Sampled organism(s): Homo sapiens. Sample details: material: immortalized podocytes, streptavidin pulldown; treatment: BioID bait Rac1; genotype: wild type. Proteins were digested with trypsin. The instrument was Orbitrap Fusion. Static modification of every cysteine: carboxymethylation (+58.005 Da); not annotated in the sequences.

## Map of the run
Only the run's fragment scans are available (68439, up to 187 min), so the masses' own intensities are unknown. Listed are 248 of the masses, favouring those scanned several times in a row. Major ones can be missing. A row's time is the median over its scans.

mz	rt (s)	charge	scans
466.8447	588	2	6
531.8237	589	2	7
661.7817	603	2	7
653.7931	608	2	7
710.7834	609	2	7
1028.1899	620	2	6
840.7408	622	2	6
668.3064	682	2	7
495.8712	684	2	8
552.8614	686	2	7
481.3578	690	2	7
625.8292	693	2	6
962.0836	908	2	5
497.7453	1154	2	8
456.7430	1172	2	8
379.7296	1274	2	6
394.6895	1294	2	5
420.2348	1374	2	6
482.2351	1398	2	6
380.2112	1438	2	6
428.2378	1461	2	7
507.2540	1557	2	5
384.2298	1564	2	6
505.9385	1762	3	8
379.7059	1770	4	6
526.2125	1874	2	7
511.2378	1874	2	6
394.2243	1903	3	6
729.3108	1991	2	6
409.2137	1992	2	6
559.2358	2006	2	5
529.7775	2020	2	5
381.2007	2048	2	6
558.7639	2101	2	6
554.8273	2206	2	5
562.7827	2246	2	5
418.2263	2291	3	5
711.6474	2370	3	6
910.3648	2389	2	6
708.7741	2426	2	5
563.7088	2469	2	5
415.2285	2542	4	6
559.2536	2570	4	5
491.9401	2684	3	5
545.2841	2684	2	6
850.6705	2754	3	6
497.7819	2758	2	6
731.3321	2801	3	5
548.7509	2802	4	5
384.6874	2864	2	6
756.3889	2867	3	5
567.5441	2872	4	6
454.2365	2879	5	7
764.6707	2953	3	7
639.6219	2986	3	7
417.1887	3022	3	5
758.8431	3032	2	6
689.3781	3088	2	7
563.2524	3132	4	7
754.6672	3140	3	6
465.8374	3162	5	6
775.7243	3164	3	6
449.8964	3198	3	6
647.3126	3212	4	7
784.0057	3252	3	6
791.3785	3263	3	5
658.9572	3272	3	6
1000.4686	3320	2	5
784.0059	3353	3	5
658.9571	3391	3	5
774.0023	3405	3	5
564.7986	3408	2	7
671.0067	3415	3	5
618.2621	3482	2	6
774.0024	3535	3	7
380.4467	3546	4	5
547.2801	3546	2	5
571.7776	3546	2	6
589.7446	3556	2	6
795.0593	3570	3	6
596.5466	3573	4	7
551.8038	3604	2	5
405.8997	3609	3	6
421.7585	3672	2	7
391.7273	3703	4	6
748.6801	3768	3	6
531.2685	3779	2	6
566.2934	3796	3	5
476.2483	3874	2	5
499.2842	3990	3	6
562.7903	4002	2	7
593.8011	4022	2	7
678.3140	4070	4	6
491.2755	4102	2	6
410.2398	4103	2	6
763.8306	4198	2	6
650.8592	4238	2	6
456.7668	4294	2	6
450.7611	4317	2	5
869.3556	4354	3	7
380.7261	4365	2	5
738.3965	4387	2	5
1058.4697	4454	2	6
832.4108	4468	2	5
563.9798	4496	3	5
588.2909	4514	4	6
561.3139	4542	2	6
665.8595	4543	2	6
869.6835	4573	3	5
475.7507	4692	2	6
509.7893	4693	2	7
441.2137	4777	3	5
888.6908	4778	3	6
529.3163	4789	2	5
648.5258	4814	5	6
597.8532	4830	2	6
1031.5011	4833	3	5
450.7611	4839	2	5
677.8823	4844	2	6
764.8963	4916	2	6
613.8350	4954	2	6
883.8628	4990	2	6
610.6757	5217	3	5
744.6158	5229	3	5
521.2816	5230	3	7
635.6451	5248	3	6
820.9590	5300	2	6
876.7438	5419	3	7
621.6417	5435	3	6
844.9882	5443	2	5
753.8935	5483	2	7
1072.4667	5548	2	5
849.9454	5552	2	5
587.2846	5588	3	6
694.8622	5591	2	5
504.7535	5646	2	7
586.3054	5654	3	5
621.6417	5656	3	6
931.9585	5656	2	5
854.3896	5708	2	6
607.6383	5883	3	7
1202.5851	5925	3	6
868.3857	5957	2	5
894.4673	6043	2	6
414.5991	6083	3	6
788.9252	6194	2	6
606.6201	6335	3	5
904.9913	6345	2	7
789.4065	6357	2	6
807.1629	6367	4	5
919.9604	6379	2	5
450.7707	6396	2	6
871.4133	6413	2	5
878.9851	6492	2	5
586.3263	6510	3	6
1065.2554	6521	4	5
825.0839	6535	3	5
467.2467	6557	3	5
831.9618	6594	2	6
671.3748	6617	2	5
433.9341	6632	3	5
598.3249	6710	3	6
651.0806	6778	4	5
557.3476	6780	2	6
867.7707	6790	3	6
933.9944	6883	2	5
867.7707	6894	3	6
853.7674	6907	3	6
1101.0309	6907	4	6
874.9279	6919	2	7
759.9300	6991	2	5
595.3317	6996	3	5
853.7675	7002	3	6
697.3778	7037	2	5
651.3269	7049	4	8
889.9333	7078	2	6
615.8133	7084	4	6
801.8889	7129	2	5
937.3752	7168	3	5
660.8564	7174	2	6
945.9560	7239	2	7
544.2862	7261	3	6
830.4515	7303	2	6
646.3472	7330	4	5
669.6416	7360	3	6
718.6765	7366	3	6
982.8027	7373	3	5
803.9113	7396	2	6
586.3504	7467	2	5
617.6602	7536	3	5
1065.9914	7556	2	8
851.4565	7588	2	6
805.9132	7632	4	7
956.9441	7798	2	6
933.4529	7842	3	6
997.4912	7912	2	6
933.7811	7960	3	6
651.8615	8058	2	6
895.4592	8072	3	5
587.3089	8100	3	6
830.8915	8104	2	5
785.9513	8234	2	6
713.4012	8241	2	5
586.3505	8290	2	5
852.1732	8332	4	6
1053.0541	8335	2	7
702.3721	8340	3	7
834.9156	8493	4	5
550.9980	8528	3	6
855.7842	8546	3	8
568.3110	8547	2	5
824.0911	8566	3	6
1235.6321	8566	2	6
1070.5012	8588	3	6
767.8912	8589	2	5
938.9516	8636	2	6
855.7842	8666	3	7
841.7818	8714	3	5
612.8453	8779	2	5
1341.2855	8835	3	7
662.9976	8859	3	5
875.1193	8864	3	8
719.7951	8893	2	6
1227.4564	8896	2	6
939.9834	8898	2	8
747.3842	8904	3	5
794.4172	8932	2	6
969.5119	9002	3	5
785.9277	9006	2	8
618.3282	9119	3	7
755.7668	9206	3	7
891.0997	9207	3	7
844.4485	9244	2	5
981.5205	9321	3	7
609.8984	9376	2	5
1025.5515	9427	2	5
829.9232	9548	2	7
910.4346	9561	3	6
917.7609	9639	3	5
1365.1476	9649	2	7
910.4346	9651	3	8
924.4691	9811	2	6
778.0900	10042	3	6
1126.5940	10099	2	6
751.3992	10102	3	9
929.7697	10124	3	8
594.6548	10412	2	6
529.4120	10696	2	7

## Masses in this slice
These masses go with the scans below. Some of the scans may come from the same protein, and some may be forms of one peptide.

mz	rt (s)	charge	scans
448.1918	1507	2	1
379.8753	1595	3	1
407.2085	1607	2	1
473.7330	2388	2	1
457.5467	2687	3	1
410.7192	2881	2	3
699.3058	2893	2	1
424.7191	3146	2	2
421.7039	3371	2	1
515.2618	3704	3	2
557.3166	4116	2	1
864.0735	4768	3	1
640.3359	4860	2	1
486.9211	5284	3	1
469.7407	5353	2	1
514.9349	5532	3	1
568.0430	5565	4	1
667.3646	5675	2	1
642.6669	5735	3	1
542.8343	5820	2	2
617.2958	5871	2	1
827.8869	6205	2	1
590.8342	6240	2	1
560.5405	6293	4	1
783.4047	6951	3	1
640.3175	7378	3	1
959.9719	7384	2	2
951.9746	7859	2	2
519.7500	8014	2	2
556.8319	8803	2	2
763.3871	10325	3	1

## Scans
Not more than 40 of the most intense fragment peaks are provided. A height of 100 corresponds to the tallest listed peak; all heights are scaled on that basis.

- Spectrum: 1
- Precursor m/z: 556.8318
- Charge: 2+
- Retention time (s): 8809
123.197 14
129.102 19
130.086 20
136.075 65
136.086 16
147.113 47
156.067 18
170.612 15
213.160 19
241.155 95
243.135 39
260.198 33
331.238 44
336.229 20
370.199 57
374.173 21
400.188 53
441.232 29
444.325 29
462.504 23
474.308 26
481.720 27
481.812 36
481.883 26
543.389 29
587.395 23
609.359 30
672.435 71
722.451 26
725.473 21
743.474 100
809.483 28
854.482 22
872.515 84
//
Assignments: 147.113: y1 +K; 260.198: y2 +L; 331.238: y3 +A; 444.325: y4 +L; 543.389: y5 +V; 672.435: y6 +E; 743.474: y7 +A; 872.515: y8 +E; 241.155: b2 +[+27.9949]-VL; 370.199: b3 +E; 441.232: b4 +A; 129.102: y1-H2O; 130.086: y1-NH3; 213.160: a2; 243.135: internal LE
Assignment: [+27.9949]-VLEAEVLALK (strong, 90%)

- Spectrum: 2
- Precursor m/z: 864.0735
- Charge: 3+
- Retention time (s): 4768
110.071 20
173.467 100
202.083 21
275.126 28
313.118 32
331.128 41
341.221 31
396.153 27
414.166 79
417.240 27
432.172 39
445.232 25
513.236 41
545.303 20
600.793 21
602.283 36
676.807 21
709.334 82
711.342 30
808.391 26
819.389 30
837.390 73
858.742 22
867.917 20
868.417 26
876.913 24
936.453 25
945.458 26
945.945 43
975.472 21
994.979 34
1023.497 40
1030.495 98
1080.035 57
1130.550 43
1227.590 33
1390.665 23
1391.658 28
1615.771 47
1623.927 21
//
Assignments: 709.334: y6; 837.390: y7 +Q; 936.453: y8 +V; 1023.497: y9 +S; 1227.590: y11 +GF; 1390.665: y12 +Y; 1615.771: y14 +PQ; 808.391: y14++; 876.913: y15++ +H; 945.458: y16++ +H; 994.979: y17++ +V; 1030.495: y18++ +A; 1080.035: y19++ +V; 1130.550: y20++ +T; 331.128: b3 +[+27.9949]-SSQ; 432.172: b4 +T; 602.283: b6 +VA; 975.472: b9 +VHH; 600.793: b11++ +PQ; 819.389: y7-H2O; 867.917: y15-H2O++; 313.118: b3-H2O; 414.166: b4-H2O; 513.236: b5-H2O; 868.417: b16-H2O++; 275.126: internal HH; 445.232: internal AVHH; 110.071: imm. H; 1391.658: y12 M+1
Assignment: [+27.9949]-SSQTVAVHHPQYGFSVQGEYQGR (moderate, 80%)

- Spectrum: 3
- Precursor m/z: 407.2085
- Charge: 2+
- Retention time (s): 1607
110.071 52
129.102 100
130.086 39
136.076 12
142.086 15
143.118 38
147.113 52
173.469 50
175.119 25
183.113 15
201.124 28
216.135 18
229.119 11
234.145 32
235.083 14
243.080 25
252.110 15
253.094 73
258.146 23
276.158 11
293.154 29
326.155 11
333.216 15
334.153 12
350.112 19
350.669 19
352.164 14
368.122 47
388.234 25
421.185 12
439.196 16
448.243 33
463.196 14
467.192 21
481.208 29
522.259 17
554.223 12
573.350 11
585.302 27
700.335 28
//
Assignments: 147.113: y1 +K; 234.145: y2 +S; 333.216: y3 +V; 448.243: y4 +D; 585.302: y5 +H; 293.154: y5++; 700.335: y6 +D; 350.669: y6++; 229.119: b2 +LD; 481.208: b4 +HD; 334.153: b6++ +VS; 129.102: y1-H2O; 130.086: y1-NH3; 216.135: y2-H2O; 463.196: b4-H2O; 201.124: a2; 253.094: internal DH; 352.164: internal HDV; 368.122: internal DHD; 439.196: internal HDVS; 467.192: internal DHDV; 110.071: imm. H
Assignment: LDHDVSK (very strong, 99%)

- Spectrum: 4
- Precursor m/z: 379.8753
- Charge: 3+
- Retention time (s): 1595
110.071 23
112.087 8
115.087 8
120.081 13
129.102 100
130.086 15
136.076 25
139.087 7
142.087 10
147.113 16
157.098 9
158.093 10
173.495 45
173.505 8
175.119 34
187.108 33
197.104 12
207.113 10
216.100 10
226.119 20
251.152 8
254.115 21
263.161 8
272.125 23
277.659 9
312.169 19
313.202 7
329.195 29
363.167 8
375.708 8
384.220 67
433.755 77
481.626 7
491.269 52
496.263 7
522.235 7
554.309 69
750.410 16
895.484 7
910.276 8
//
Assignments: 175.119: y1 +R; 329.195: y3 +PG; 554.309: y5 +PQ; 277.659: y5++; 384.220: y7++ +GR; 433.755: y8++ +V; 491.269: y9++ +D; 157.098: b1 +[+27.9949]-K; 272.125: b2 +D; 158.093: y1-NH3; 312.169: y3-NH3; 750.410: y7-NH3; 375.708: y7-NH3++; 254.115: b2-H2O; 129.102: a1; 226.119: internal PQ; 313.202: internal VGR; 112.087: imm. R-NH3
Assignment: [+27.9949]-KDVGRPQPGR (strong, 90%)

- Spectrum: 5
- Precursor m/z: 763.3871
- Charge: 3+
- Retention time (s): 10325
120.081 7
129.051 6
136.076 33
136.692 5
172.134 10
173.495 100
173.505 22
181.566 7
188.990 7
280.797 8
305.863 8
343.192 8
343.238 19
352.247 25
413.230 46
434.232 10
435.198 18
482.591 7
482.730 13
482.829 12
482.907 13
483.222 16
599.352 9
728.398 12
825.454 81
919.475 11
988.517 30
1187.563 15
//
Assignments: 343.238: y3 +PVK; 599.352: y6 +GQA; 728.398: y7 +E; 825.454: y8 +P; 413.230: y8++; 988.517: y9 +Y; 1187.563: b11; 483.222: internal PEGQA; 136.076: imm. Y
Assignment: DGTVLCELINALYPEGQAPVK (strong, 90%)

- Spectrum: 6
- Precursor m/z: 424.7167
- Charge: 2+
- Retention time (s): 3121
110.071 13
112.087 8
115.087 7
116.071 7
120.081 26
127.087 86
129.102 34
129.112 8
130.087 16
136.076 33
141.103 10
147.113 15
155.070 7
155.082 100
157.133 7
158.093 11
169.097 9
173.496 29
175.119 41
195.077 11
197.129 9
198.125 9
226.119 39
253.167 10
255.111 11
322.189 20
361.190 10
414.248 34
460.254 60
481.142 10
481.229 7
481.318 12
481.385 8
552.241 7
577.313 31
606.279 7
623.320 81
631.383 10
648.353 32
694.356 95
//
Assignments: 175.119: y1 +R; 460.254: y4 +GLS[+27.9949]; 623.320: y5 +Y; 694.356: y6 +A; 155.082: b2 +GP; 226.119: b3 +A; 158.093: y1-NH3; 127.087: a2; 198.125: a3; 141.103: internal PA-CO; 169.097: internal PA; 112.087: imm. R-NH3; 136.076: imm. Y
Assignment: GPAYGLS[+27.9949]R (strong, 85%)

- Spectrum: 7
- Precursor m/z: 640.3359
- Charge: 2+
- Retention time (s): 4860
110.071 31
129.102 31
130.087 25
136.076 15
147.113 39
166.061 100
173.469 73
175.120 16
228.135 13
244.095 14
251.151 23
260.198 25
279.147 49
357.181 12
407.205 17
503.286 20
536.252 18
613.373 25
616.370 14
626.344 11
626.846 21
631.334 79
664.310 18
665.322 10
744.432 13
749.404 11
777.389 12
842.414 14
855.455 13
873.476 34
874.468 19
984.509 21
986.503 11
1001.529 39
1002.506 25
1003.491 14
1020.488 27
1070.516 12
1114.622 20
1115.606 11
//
Assignments: 147.113: y1 +K; 260.198: y2 +L; 503.286: y4 +NE; 616.370: y5 +L; 744.432: y6 +Q; 873.476: y7 +E; 1001.529: y8 +Q; 1114.622: y9 +L; 166.061: b1 +[+27.9949]-H; 279.147: b2 +L; 407.205: b3 +Q; 536.252: b4 +E; 664.310: b5 +Q; 777.389: b6 +L; 1020.488: b8 +NE; 129.102: y1-H2O; 130.087: y1-NH3; 855.455: y7-H2O; 984.509: y8-NH3; 251.151: a2; 749.404: a6; 631.334: precursor-H2O++; 228.135: internal LN; 244.095: internal NE; 357.181: internal LNE; 110.071: imm. H
Assignment: [+27.9949]-HLQEQLNELK (strong, 90%)

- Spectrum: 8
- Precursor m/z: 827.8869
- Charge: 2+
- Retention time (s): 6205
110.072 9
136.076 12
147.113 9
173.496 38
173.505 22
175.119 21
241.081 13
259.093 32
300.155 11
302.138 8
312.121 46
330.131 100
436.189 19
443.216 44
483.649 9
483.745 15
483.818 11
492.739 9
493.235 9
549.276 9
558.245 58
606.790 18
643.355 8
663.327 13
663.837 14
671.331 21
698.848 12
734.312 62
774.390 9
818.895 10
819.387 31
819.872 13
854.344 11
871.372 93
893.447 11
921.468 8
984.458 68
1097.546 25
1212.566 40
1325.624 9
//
Assignments: 175.119: y1 +R; 734.312: y6; 871.372: y7 +H; 436.189: y7++; 984.458: y8 +L; 492.739: y8++; 1097.546: y9 +I; 549.276: y9++; 1212.566: y10 +D; 606.790: y10++; 663.327: y11++ +L; 698.848: y12++ +A; 259.093: b2 +[+27.9949]-ET; 330.131: b3 +A; 443.216: b4 +L; 558.245: b5 +D; 671.331: b6 +I; 921.468: b8 +LH; 854.344: y7-NH3; 241.081: b2-H2O; 312.121: b3-H2O; 302.138: a3; 818.895: precursor-H2O++; 819.387: precursor-NH3++; 300.155: internal ALD; 110.072: imm. H
Assignment: [+27.9949]-ETALDILHNENSDR (strong, 90%)

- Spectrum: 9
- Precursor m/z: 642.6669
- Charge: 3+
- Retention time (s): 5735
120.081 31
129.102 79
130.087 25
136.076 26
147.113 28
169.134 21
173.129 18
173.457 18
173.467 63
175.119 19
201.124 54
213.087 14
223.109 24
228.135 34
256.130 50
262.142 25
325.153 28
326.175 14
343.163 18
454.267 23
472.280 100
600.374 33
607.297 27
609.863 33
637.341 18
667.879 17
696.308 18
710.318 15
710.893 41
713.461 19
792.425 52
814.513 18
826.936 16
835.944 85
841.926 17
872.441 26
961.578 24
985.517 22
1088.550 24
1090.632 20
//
Assignments: 147.113: y1 +K; 262.142: y2 +D; 472.280: y4 +PL; 600.374: y5 +K; 713.461: y6 +I; 814.513: y7 +T; 961.578: y8 +F; 1090.632: y9 +E; 609.863: y10++ +K; 710.893: y12++ +SD; 792.425: y13++ +Y; 835.944: y14++ +S; 256.130: b2 +[+27.9949]-NI; 343.163: b3 +S; 129.102: y1-H2O; 130.087: y1-NH3; 454.267: y4-H2O; 826.936: y14-H2O++; 325.153: b3-H2O; 228.135: a2; 173.129: internal IS-CO; 201.124: internal IS; 326.175: internal PLD; 120.081: imm. F; 136.076: imm. Y
Assignment: [+27.9949]-NISYSDKEFTIKPLDK (strong, 85%)

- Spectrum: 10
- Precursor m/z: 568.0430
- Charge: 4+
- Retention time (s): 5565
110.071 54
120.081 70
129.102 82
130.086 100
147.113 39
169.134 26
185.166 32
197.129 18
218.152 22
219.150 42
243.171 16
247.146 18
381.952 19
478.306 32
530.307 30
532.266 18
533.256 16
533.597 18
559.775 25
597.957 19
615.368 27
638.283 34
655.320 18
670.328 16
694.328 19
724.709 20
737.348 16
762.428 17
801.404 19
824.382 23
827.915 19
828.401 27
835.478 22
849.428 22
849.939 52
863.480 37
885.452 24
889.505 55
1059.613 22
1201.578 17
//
Assignments: none made
Assignment: not identified

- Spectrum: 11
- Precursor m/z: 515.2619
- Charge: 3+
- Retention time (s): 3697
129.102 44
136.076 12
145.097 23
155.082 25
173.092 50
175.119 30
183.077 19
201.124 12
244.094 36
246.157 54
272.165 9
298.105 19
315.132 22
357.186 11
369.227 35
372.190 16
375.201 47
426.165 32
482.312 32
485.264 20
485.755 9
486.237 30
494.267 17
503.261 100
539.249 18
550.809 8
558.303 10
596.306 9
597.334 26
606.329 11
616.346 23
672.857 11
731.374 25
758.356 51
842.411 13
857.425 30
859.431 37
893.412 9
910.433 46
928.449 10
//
Assignments: 175.119: y1 +R; 246.157: y2 +A; 375.201: y3 +E; 503.261: y4 +Q; 616.346: y5 +L; 731.374: y6 +D; 859.431: y7 +Q; 494.267: y8++ +K; 550.809: y9++ +L; 928.449: b8; 357.186: y3-H2O; 486.237: y4-NH3; 842.411: y7-NH3; 485.264: y8-H2O++; 485.755: y8-NH3++; 606.329: y10-NH3++; 183.077: b2-H2O; 298.105: b3-H2O; 426.165: b4-H2O; 539.249: b5-H2O; 910.433: b8-H2O; 173.092: a2; 244.094: internal DQ; 315.132: internal ADQ; 372.190: internal KQD
Assignment: EADQLKQDLQEAR (very strong, 99%)
Likely interfering peptide: TAVCDIPPR/2 at m/z 515.26, with 272.165: b3; 369.227: y3; 482.312: y4; 758.356: y6; 857.425: y7

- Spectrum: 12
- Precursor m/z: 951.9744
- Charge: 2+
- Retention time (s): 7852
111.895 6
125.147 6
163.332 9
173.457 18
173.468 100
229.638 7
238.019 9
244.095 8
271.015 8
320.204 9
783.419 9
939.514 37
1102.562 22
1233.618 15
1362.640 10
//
Assignments: 783.419: y6; 939.514: y8 +GV; 1102.562: y9 +Y; 1233.618: y10 +M; 1362.640: y11 +E
Assignment: IAQDLEMYGVNYFAIR (strong, 90%)

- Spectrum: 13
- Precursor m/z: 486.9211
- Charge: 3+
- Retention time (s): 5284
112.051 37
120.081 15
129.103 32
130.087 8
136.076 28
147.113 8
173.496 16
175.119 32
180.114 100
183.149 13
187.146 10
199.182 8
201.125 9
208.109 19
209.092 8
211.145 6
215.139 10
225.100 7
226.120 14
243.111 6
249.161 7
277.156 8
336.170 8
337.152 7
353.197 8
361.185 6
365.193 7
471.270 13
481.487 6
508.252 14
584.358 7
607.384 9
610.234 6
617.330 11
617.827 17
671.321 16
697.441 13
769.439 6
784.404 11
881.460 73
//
Assignments: none made
Assignment: unidentified

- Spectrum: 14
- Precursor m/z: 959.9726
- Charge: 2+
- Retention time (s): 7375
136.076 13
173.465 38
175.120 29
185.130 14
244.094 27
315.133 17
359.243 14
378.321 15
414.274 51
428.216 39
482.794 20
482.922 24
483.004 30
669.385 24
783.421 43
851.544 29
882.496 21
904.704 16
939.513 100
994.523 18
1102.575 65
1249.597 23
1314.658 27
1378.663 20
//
Compared with scan 12, this peptide measures about 16.00 Da heavier. Recurring here: that scan's y6, y8 and y9. Moved by the same mass: scan 12's y10 to 1249.597, y11 to 1378.663.
Assignments: 175.120: y1 +R; 359.243: y3 +AI; 669.385: y5 +YF; 783.421: y6 +N; 882.496: y7 +V; 939.513: y8 +G; 1102.575: y9 +Y; 1249.597: y10 +M[+15.9949]; 1378.663: y11 +E; 185.130: b2 +IA; 428.216: b4 +QD; 1314.658: y11-CH4SO; 244.094: internal QD; 315.133: internal AQD; 136.076: imm. Y
Assignment: IAQDLEM[+15.9949]YGVNYFAIR (very strong, 99%)

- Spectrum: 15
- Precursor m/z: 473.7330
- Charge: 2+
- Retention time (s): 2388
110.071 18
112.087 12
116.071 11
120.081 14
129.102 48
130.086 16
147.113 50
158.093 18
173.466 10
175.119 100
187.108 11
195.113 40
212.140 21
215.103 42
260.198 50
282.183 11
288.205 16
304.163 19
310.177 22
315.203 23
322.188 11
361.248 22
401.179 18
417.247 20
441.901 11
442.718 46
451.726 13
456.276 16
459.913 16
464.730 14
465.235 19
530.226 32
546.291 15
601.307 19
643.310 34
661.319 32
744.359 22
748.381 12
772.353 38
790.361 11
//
Assignments: 175.119: y1 +R; 304.163: y2 +E; 417.247: y3 +L; 546.291: y4 +E; 661.319: y5 +D; 401.179: b3 +[+27.9949]-TRD; 530.226: b4 +E; 643.310: b5 +L; 772.353: b6 +E; 158.093: y1-NH3; 744.359: a6; 464.730: precursor-H2O++; 112.087: imm. R-NH3
Assignment: [+27.9949]-TRDELER (moderate, 75%); alternatively T[+27.9949]RDELER (very weak, 10%)
Localization is not certain.

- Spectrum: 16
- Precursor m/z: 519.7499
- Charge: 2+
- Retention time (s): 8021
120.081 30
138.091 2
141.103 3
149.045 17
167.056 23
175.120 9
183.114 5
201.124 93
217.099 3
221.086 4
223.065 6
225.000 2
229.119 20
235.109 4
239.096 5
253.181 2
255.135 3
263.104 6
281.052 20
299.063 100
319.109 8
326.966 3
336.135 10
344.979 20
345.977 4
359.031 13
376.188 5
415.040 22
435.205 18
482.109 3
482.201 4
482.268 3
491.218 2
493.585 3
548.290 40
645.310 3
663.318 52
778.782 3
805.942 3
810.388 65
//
Assignments: 175.120: y1 +R; 336.135: y2 +C; 435.205: y3 +V; 548.290: y4 +L; 663.318: y5 +D; 810.388: y6 +F; 229.119: b2 +DL; 376.188: b3 +F; 491.218: b4 +D; 319.109: y2-NH3; 645.310: y5-H2O; 201.124: a2; 235.109: internal FD-CO; 263.104: internal FD; 120.081: imm. F
Assignment: DLFDLVCR (very strong, 99%)

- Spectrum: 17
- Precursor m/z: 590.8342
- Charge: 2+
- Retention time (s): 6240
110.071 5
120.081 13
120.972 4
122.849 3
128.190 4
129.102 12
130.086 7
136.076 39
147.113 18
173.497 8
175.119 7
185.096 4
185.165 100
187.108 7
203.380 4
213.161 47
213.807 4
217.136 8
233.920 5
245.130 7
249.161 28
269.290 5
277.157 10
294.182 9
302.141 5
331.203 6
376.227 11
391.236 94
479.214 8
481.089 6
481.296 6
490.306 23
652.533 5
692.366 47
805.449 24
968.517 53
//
Assignments: 147.113: y1 +K; 294.182: y2 +F; 391.236: y3 +P; 490.306: y4 +V; 692.366: y6 +SD; 805.449: y7 +I; 968.517: y8 +Y; 213.161: b2 +VI; 376.227: b3 +Y; 129.102: y1-H2O; 130.086: y1-NH3; 277.157: y2-NH3; 185.165: a2; 217.136: internal PF-CO; 245.130: internal PF; 479.214: internal YISD; 120.081: imm. F; 136.076: imm. Y
Assignment: VIYISDVPFK (very strong, 99%)

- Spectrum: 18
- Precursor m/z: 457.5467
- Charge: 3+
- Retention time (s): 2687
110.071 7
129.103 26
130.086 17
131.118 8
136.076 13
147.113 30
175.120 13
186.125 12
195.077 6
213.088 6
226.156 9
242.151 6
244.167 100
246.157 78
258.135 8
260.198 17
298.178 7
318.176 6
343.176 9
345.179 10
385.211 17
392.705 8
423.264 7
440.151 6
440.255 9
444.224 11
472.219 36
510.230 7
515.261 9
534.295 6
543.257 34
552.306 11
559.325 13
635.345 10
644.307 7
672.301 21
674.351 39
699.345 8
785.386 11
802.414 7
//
Assignments: 147.113: y1 +K; 260.198: y2 +L; 423.264: y3 +Y; 552.306: y4 +E; 699.345: y5 +M[+15.9949]; 343.176: b3 +ARD; 472.219: b4 +E; 543.257: b5 +A; 672.301: b6 +E; 129.103: y1-H2O; 130.086: y1-NH3; 534.295: y4-H2O; 635.345: y5-CH4SO; 444.224: a4; 515.261: a5; 644.307: a6; 440.151: internal M[+15.9949]EY; 136.076: imm. Y
Assignment: ARDEAEM[+15.9949]EYLK (very strong, 99%)

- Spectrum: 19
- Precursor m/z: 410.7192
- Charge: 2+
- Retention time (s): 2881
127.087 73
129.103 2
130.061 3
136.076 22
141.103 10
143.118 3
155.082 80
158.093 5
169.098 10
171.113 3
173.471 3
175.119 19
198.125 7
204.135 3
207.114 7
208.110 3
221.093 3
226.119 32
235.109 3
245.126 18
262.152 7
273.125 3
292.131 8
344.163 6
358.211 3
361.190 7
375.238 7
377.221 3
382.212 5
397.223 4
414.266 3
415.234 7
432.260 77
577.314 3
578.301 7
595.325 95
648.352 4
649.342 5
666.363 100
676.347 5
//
Against scan 6, this peptide measures about 28.00 Da lighter. Shared peaks include scan 6's b2, b3 and y1. Moved by the same mass: that scan's y4 to 432.260, y5 to 595.325, y6 to 666.363.
Assignments: 175.119: y1 +R; 262.152: y2 +S; 375.238: y3 +L; 432.260: y4 +G; 595.325: y5 +Y; 666.363: y6 +A; 382.212: y7++ +P; 155.082: b2 +GP; 226.119: b3 +A; 158.093: y1-NH3; 245.126: y2-NH3; 358.211: y3-NH3; 415.234: y4-NH3; 577.314: y5-H2O; 578.301: y5-NH3; 648.352: y6-H2O; 649.342: y6-NH3; 208.110: b3-H2O; 127.087: a2; 198.125: a3; 141.103: internal PA-CO; 143.118: internal GL-CO; 169.098: internal PA; 171.113: internal GL; 207.114: internal AY-CO; 221.093: internal YG; 235.109: internal AY; 292.131: internal AYG; 136.076: imm. Y
Assignment: GPAYGLSR (very strong, 99%)

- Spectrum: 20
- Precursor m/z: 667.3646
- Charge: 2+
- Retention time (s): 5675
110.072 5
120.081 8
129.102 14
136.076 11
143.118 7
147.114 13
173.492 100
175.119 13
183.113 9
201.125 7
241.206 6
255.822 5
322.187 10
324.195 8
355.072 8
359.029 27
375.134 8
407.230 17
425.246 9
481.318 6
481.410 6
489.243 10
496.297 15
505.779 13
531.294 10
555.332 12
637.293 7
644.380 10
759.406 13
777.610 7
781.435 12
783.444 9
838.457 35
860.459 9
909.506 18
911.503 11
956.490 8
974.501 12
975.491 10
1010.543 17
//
Assignments: 175.119: y1 +R; 496.297: y4 +HLA; 781.435: y7 +LGD; 838.457: y8 +G; 909.506: y9 +A; 1010.543: y10 +T; 505.779: y10++; 324.195: b3 +[-17.0265]-QIV; 425.246: b4 +T; 975.491: b10; 407.230: b4-H2O; 322.187: internal HLA; 110.072: imm. H
Assignment: [-17.0265]-QIVTAGLGDHLAR (very strong, 99%)

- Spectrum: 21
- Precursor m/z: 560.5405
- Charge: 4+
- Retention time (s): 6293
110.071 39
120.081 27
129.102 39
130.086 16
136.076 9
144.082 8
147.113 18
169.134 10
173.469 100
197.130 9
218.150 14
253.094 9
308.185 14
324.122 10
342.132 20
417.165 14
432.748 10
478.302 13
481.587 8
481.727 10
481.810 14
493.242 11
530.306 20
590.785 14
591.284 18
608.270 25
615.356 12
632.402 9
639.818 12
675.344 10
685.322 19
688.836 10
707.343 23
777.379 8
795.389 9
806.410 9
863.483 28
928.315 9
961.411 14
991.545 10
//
Assignments: 147.113: y1 +K; 218.150: y2 +A; 478.302: y4 +FL; 615.356: y5 +H; 308.185: y5++; 863.483: y7 +TF; 530.306: y9++ +PV; 493.242: b4; 608.270: b5 +D; 707.343: b6 +V; 590.785: b10++; 688.836: b12++ +PV; 129.102: y1-H2O; 130.086: y1-NH3; 169.134: internal PV-CO; 197.130: internal PV; 253.094: internal DH; 110.071: imm. H; 120.081: imm. F; 591.284: b10++ M+1
Assignment: [+27.9949]-VLDHDVSKEEPVTFHFLAK (strong, 85%)

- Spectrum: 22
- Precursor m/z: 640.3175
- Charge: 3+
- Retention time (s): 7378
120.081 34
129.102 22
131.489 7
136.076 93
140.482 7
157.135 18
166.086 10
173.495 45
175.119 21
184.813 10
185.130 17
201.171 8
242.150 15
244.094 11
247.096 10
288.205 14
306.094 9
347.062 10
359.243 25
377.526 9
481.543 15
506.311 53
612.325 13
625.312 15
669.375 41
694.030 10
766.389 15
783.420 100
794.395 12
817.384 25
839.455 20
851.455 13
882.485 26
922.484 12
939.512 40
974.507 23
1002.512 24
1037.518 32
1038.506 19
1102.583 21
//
The same neutral mass as scan 14, at another charge and at about the same time. The peaks in common include that scan's b2, y1, y3, y5, y6, y7, y8 and y9.
Assignments: 175.119: y1 +R; 288.205: y2 +I; 359.243: y3 +A; 506.311: y4 +F; 669.375: y5 +Y; 783.420: y6 +N; 882.485: y7 +V; 939.512: y8 +G; 1102.583: y9 +Y; 625.312: y10++ +M[+15.9949]; 185.130: b2 +IA; 817.384: b7; 766.389: y6-NH3; 922.484: y8-NH3; 157.135: a2; 244.094: internal QD; 120.081: imm. F; 136.076: imm. Y
Assignment: IAQDLEM[+15.9949]YGVNYFAIR (very strong, 99%)

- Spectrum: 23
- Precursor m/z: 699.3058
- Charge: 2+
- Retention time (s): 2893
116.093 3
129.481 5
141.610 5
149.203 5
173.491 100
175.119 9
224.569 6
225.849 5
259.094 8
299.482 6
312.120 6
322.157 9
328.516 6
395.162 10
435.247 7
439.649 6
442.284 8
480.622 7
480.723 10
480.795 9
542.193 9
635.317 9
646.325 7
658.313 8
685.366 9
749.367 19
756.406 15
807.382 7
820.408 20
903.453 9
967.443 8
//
Assignments: 175.119: y1 +R; 322.157: y2 +M[+15.9949]; 435.247: y3 +L; 635.317: y5 +EA; 749.367: y6 +N; 820.408: y7 +A; 967.443: y8 +M[+15.9949]; 259.094: b2 +EE; 442.284: y4-CH4SO; 685.366: y6-CH4SO; 756.406: y7-CH4SO; 312.120: b3-H2O
Assignment: EEATM[+15.9949]ANEALM[+15.9949]R (very strong, 99%)

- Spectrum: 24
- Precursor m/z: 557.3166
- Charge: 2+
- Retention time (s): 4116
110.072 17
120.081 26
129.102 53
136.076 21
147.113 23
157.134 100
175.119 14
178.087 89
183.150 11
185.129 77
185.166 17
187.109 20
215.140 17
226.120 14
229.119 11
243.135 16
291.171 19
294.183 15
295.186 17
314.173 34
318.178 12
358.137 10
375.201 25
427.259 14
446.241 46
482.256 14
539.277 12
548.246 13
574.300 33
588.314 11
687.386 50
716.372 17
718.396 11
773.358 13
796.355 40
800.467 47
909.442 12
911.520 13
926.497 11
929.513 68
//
Assignments: 147.113: y1 +K; 318.178: y3 +GN; 375.201: y4 +G; 446.241: y5 +A; 574.300: y6 +Q; 687.386: y7 +I; 800.467: y8 +L; 929.513: y9 +E; 185.129: b2 +AI; 314.173: b3 +E; 427.259: b4 +L; 129.102: y1-H2O; 157.134: a2; 215.140: internal IE-CO; 243.135: internal IE
Assignment: AIELIQAGGNK (very strong, 99%)

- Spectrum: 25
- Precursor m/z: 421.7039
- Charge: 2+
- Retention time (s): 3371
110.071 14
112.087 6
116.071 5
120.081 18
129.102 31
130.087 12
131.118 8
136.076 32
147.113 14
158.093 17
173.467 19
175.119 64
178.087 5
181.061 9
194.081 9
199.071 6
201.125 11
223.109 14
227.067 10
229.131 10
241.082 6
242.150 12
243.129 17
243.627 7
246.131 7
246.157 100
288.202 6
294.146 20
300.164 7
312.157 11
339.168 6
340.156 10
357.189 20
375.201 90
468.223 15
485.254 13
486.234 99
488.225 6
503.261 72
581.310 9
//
Compared with scan 11, the neutral mass is about 701.37 Da lighter. The peaks in common include scan 11's y1, y2, y3 and y4.
Assignments: 175.119: y1 +R; 246.157: y2 +A; 375.201: y3 +E; 503.261: y4 +Q; 227.067: b2 +[-17.0265]-QD; 340.156: b3 +L; 158.093: y1-NH3; 229.131: y2-NH3; 357.189: y3-H2O; 485.254: y4-H2O; 486.234: y4-NH3; 243.129: y4-H2O++; 300.164: y5-NH3++; 199.071: a2; 312.157: a3; 242.150: internal LQ; 112.087: imm. R-NH3
Assignment: [-17.0265]-QDLQEAR (very strong, 99%)

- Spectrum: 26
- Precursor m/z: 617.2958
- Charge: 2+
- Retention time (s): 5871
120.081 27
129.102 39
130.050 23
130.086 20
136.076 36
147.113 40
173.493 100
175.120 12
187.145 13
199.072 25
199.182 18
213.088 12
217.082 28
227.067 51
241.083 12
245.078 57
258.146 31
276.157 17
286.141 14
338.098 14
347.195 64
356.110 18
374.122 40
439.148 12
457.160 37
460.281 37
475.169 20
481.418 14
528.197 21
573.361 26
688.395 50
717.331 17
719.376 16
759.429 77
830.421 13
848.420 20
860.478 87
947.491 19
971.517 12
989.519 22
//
Assignments: 147.113: y1 +K; 276.157: y2 +E; 347.195: y3 +A; 460.281: y4 +L; 573.361: y5 +L; 688.395: y6 +D; 759.429: y7 +A; 860.478: y8 +T; 989.519: y9 +E; 245.078: b2 +[+27.9949]-SE; 374.122: b3 +E; 475.169: b4 +T; 129.102: y1-H2O; 130.086: y1-NH3; 258.146: y2-H2O; 971.517: y9-H2O; 227.067: b2-H2O; 356.110: b3-H2O; 457.160: b4-H2O; 528.197: b5-H2O; 217.082: a2
Assignment: [+27.9949]-SEETADLLAEK (strong, 90%)

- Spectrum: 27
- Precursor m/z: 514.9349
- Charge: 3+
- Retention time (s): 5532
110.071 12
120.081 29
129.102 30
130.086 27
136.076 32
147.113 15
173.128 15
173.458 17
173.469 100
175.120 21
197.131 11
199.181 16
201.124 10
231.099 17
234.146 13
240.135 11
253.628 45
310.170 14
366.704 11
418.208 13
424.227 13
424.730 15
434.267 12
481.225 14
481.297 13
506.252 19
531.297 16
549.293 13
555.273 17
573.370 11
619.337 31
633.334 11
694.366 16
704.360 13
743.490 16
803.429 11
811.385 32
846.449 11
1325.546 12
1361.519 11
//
Assignments: 147.113: y1 +K; 234.146: y2 +S; 434.267: y4 +SL; 549.293: y5 +D; 811.385: y7 +DF; 506.252: b4; 253.628: b4++; 619.337: b5 +L; 310.170: b5++; 424.227: b7++ +LD; 555.273: b9++ +FD; 129.102: y1-H2O; 130.086: y1-NH3; 694.366: y12-H2O++; 173.128: internal SL-CO; 201.124: internal SL; 110.071: imm. H; 120.081: imm. F
Assignment: HRPDLLDFDSLSK (very strong, 99%)

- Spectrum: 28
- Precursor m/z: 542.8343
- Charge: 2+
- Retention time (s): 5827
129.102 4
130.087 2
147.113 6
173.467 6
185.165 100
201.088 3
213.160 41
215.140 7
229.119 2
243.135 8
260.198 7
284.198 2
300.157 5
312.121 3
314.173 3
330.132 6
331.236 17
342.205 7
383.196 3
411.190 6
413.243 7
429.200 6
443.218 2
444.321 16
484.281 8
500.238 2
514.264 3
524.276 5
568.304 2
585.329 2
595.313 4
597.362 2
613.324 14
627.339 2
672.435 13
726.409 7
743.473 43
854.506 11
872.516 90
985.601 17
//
Compared with scan 1, this peptide measures about 28.00 Da lighter. Shared peaks include scan 1's y1, y2, y3, y4, y6, y7 and y8. Shifted by that mass: that scan's b2 to 213.160, b3 to 342.205, b4 to 413.243.
Assignments: 147.113: y1 +K; 260.198: y2 +L; 331.236: y3 +A; 444.321: y4 +L; 672.435: y6 +EV; 743.473: y7 +A; 872.516: y8 +E; 985.601: y9 +L; 213.160: b2 +VL; 342.205: b3 +E; 413.243: b4 +A; 129.102: y1-H2O; 130.087: y1-NH3; 854.506: y8-H2O; 524.276: b5-H2O; 185.165: a2; 201.088: internal EA; 215.140: internal LE-CO; 229.119: internal EV; 243.135: internal LE; 284.198: internal VLA; 300.157: internal AEV; 312.121: internal EAE-H2O; 314.173: internal LEA; 330.132: internal EAE; 429.200: internal EAEV; 443.218: internal LEAE
Assignment: VLEAEVLALK (very strong, 99%)

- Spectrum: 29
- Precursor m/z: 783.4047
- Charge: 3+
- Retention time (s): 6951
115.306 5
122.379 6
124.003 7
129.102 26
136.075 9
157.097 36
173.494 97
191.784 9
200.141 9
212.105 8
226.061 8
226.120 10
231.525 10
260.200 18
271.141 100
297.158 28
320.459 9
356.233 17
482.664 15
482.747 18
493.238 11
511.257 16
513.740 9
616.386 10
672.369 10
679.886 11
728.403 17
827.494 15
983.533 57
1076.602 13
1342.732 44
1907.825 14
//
Assignments: none made
Assignment: unknown

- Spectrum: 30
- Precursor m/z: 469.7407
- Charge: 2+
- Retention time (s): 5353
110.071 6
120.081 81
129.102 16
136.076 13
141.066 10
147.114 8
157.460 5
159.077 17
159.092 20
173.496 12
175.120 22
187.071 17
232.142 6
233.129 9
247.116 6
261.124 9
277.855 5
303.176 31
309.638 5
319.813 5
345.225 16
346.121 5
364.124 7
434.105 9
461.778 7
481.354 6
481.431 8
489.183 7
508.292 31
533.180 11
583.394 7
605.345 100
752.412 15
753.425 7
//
Assignments: 175.120: y1 +R; 232.142: y2 +G; 345.225: y3 +L; 508.292: y4 +Y; 605.345: y5 +P; 303.176: y5++; 752.412: y6 +F; 187.071: b2 +GE; 159.077: a2; 233.129: internal PY-CO; 261.124: internal PY; 120.081: imm. F; 136.076: imm. Y
Assignment: GEFPYLGR (very strong, 99%)

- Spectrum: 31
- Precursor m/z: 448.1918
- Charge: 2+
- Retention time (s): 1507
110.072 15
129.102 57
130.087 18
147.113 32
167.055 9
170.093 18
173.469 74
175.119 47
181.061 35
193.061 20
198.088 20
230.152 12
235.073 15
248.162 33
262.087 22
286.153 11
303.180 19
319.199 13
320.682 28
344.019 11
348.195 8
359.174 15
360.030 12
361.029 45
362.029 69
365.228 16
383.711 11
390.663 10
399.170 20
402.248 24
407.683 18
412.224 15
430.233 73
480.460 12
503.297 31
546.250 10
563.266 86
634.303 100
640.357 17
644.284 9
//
Assignments: 175.119: y1 +R; 303.180: y2 +Q; 402.248: y3 +V; 563.266: y4 +C; 634.303: y5 +A; 262.087: b2 +NM[+15.9949]; 286.153: y2-NH3; 198.088: b2-CH4SO
Assignment: NM[+15.9949]ACVQR (very strong, 99%)

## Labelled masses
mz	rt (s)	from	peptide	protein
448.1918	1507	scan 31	NM[+15.9949]ACVQR	TAGLN2
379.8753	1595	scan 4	[+27.9949]-KDVGRPQPGR	TAGLN2
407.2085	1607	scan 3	LDHDVSK	NF2
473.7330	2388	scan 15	[+27.9949]-TRDELER (site uncertain)	NF2 (or a close relative)
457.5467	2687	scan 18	ARDEAEM[+15.9949]EYLK	NF2
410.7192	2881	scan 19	GPAYGLSR	TAGLN2
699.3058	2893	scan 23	EEATM[+15.9949]ANEALM[+15.9949]R	NF2
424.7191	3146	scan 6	GPAYGLS[+27.9949]R	TAGLN2
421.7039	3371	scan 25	[-17.0265]-QDLQEAR	NF2
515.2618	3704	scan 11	EADQLKQDLQEAR	NF2
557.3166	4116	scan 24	AIELIQAGGNK	MAGI3
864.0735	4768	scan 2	[+27.9949]-SSQTVAVHHPQYGFSVQGEYQGR (uncertain)	NECTIN3, if the peptide is right
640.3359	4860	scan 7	[+27.9949]-HLQEQLNELK	NF2
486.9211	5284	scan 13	unknown	-
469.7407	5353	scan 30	GEFPYLGR	MAGI3
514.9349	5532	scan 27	HRPDLLDFDSLSK	MICALL1
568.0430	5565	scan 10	unknown	-
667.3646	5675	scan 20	[-17.0265]-QIVTAGLGDHLAR	DHX37
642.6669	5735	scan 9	[+27.9949]-NISYSDKEFTIKPLDK	NF2
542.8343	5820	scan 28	VLEAEVLALK	NF2
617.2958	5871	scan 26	[+27.9949]-SEETADLLAEK	NF2
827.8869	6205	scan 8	[+27.9949]-ETALDILHNENSDR	NF2
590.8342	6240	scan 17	VIYISDVPFK	a variant or close relative of NECTIN3
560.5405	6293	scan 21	[+27.9949]-VLDHDVSKEEPVTFHFLAK	NF2
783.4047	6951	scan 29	unknown	-
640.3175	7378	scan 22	IAQDLEM[+15.9949]YGVNYFAIR	NF2
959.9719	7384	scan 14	IAQDLEM[+15.9949]YGVNYFAIR	NF2
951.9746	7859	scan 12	IAQDLEMYGVNYFAIR	NF2
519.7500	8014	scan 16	DLFDLVCR	NF2
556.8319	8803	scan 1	[+27.9949]-VLEAEVLALK	NF2
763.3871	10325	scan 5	DGTVLCELINALYPEGQAPVK	TAGLN2

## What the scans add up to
- Scans 1, 3, 7, 8, 9, 11, 12, 14, 15, 16, 18, 21, 22, 23, 25, 26 and 28: 14 peptides of Merlin (NF2, P35240). These scans cover residues 45-52, 81-99, 199-225, 263-278, 352-358, 365-387, 430-439, 450-462, 534-543 and 555-568 of its 595 residues. 1 of the peptides could also come from a close relative.
- Scans 4, 5, 6, 19 and 31: 4 peptides of Transgelin-2 (TAGLN2, P37802). These scans cover residues 5-12, 40-49, 58-78 and 121-127 of its 199 residues.
- Scans 24 and 30: 2 peptides of Membrane-associated guanylate kinase, WW and PDZ domain-containing protein 3 (MAGI3, Q5TCQ9). These scans cover residues 40-47 and 1084-1094 of its 1481 residues.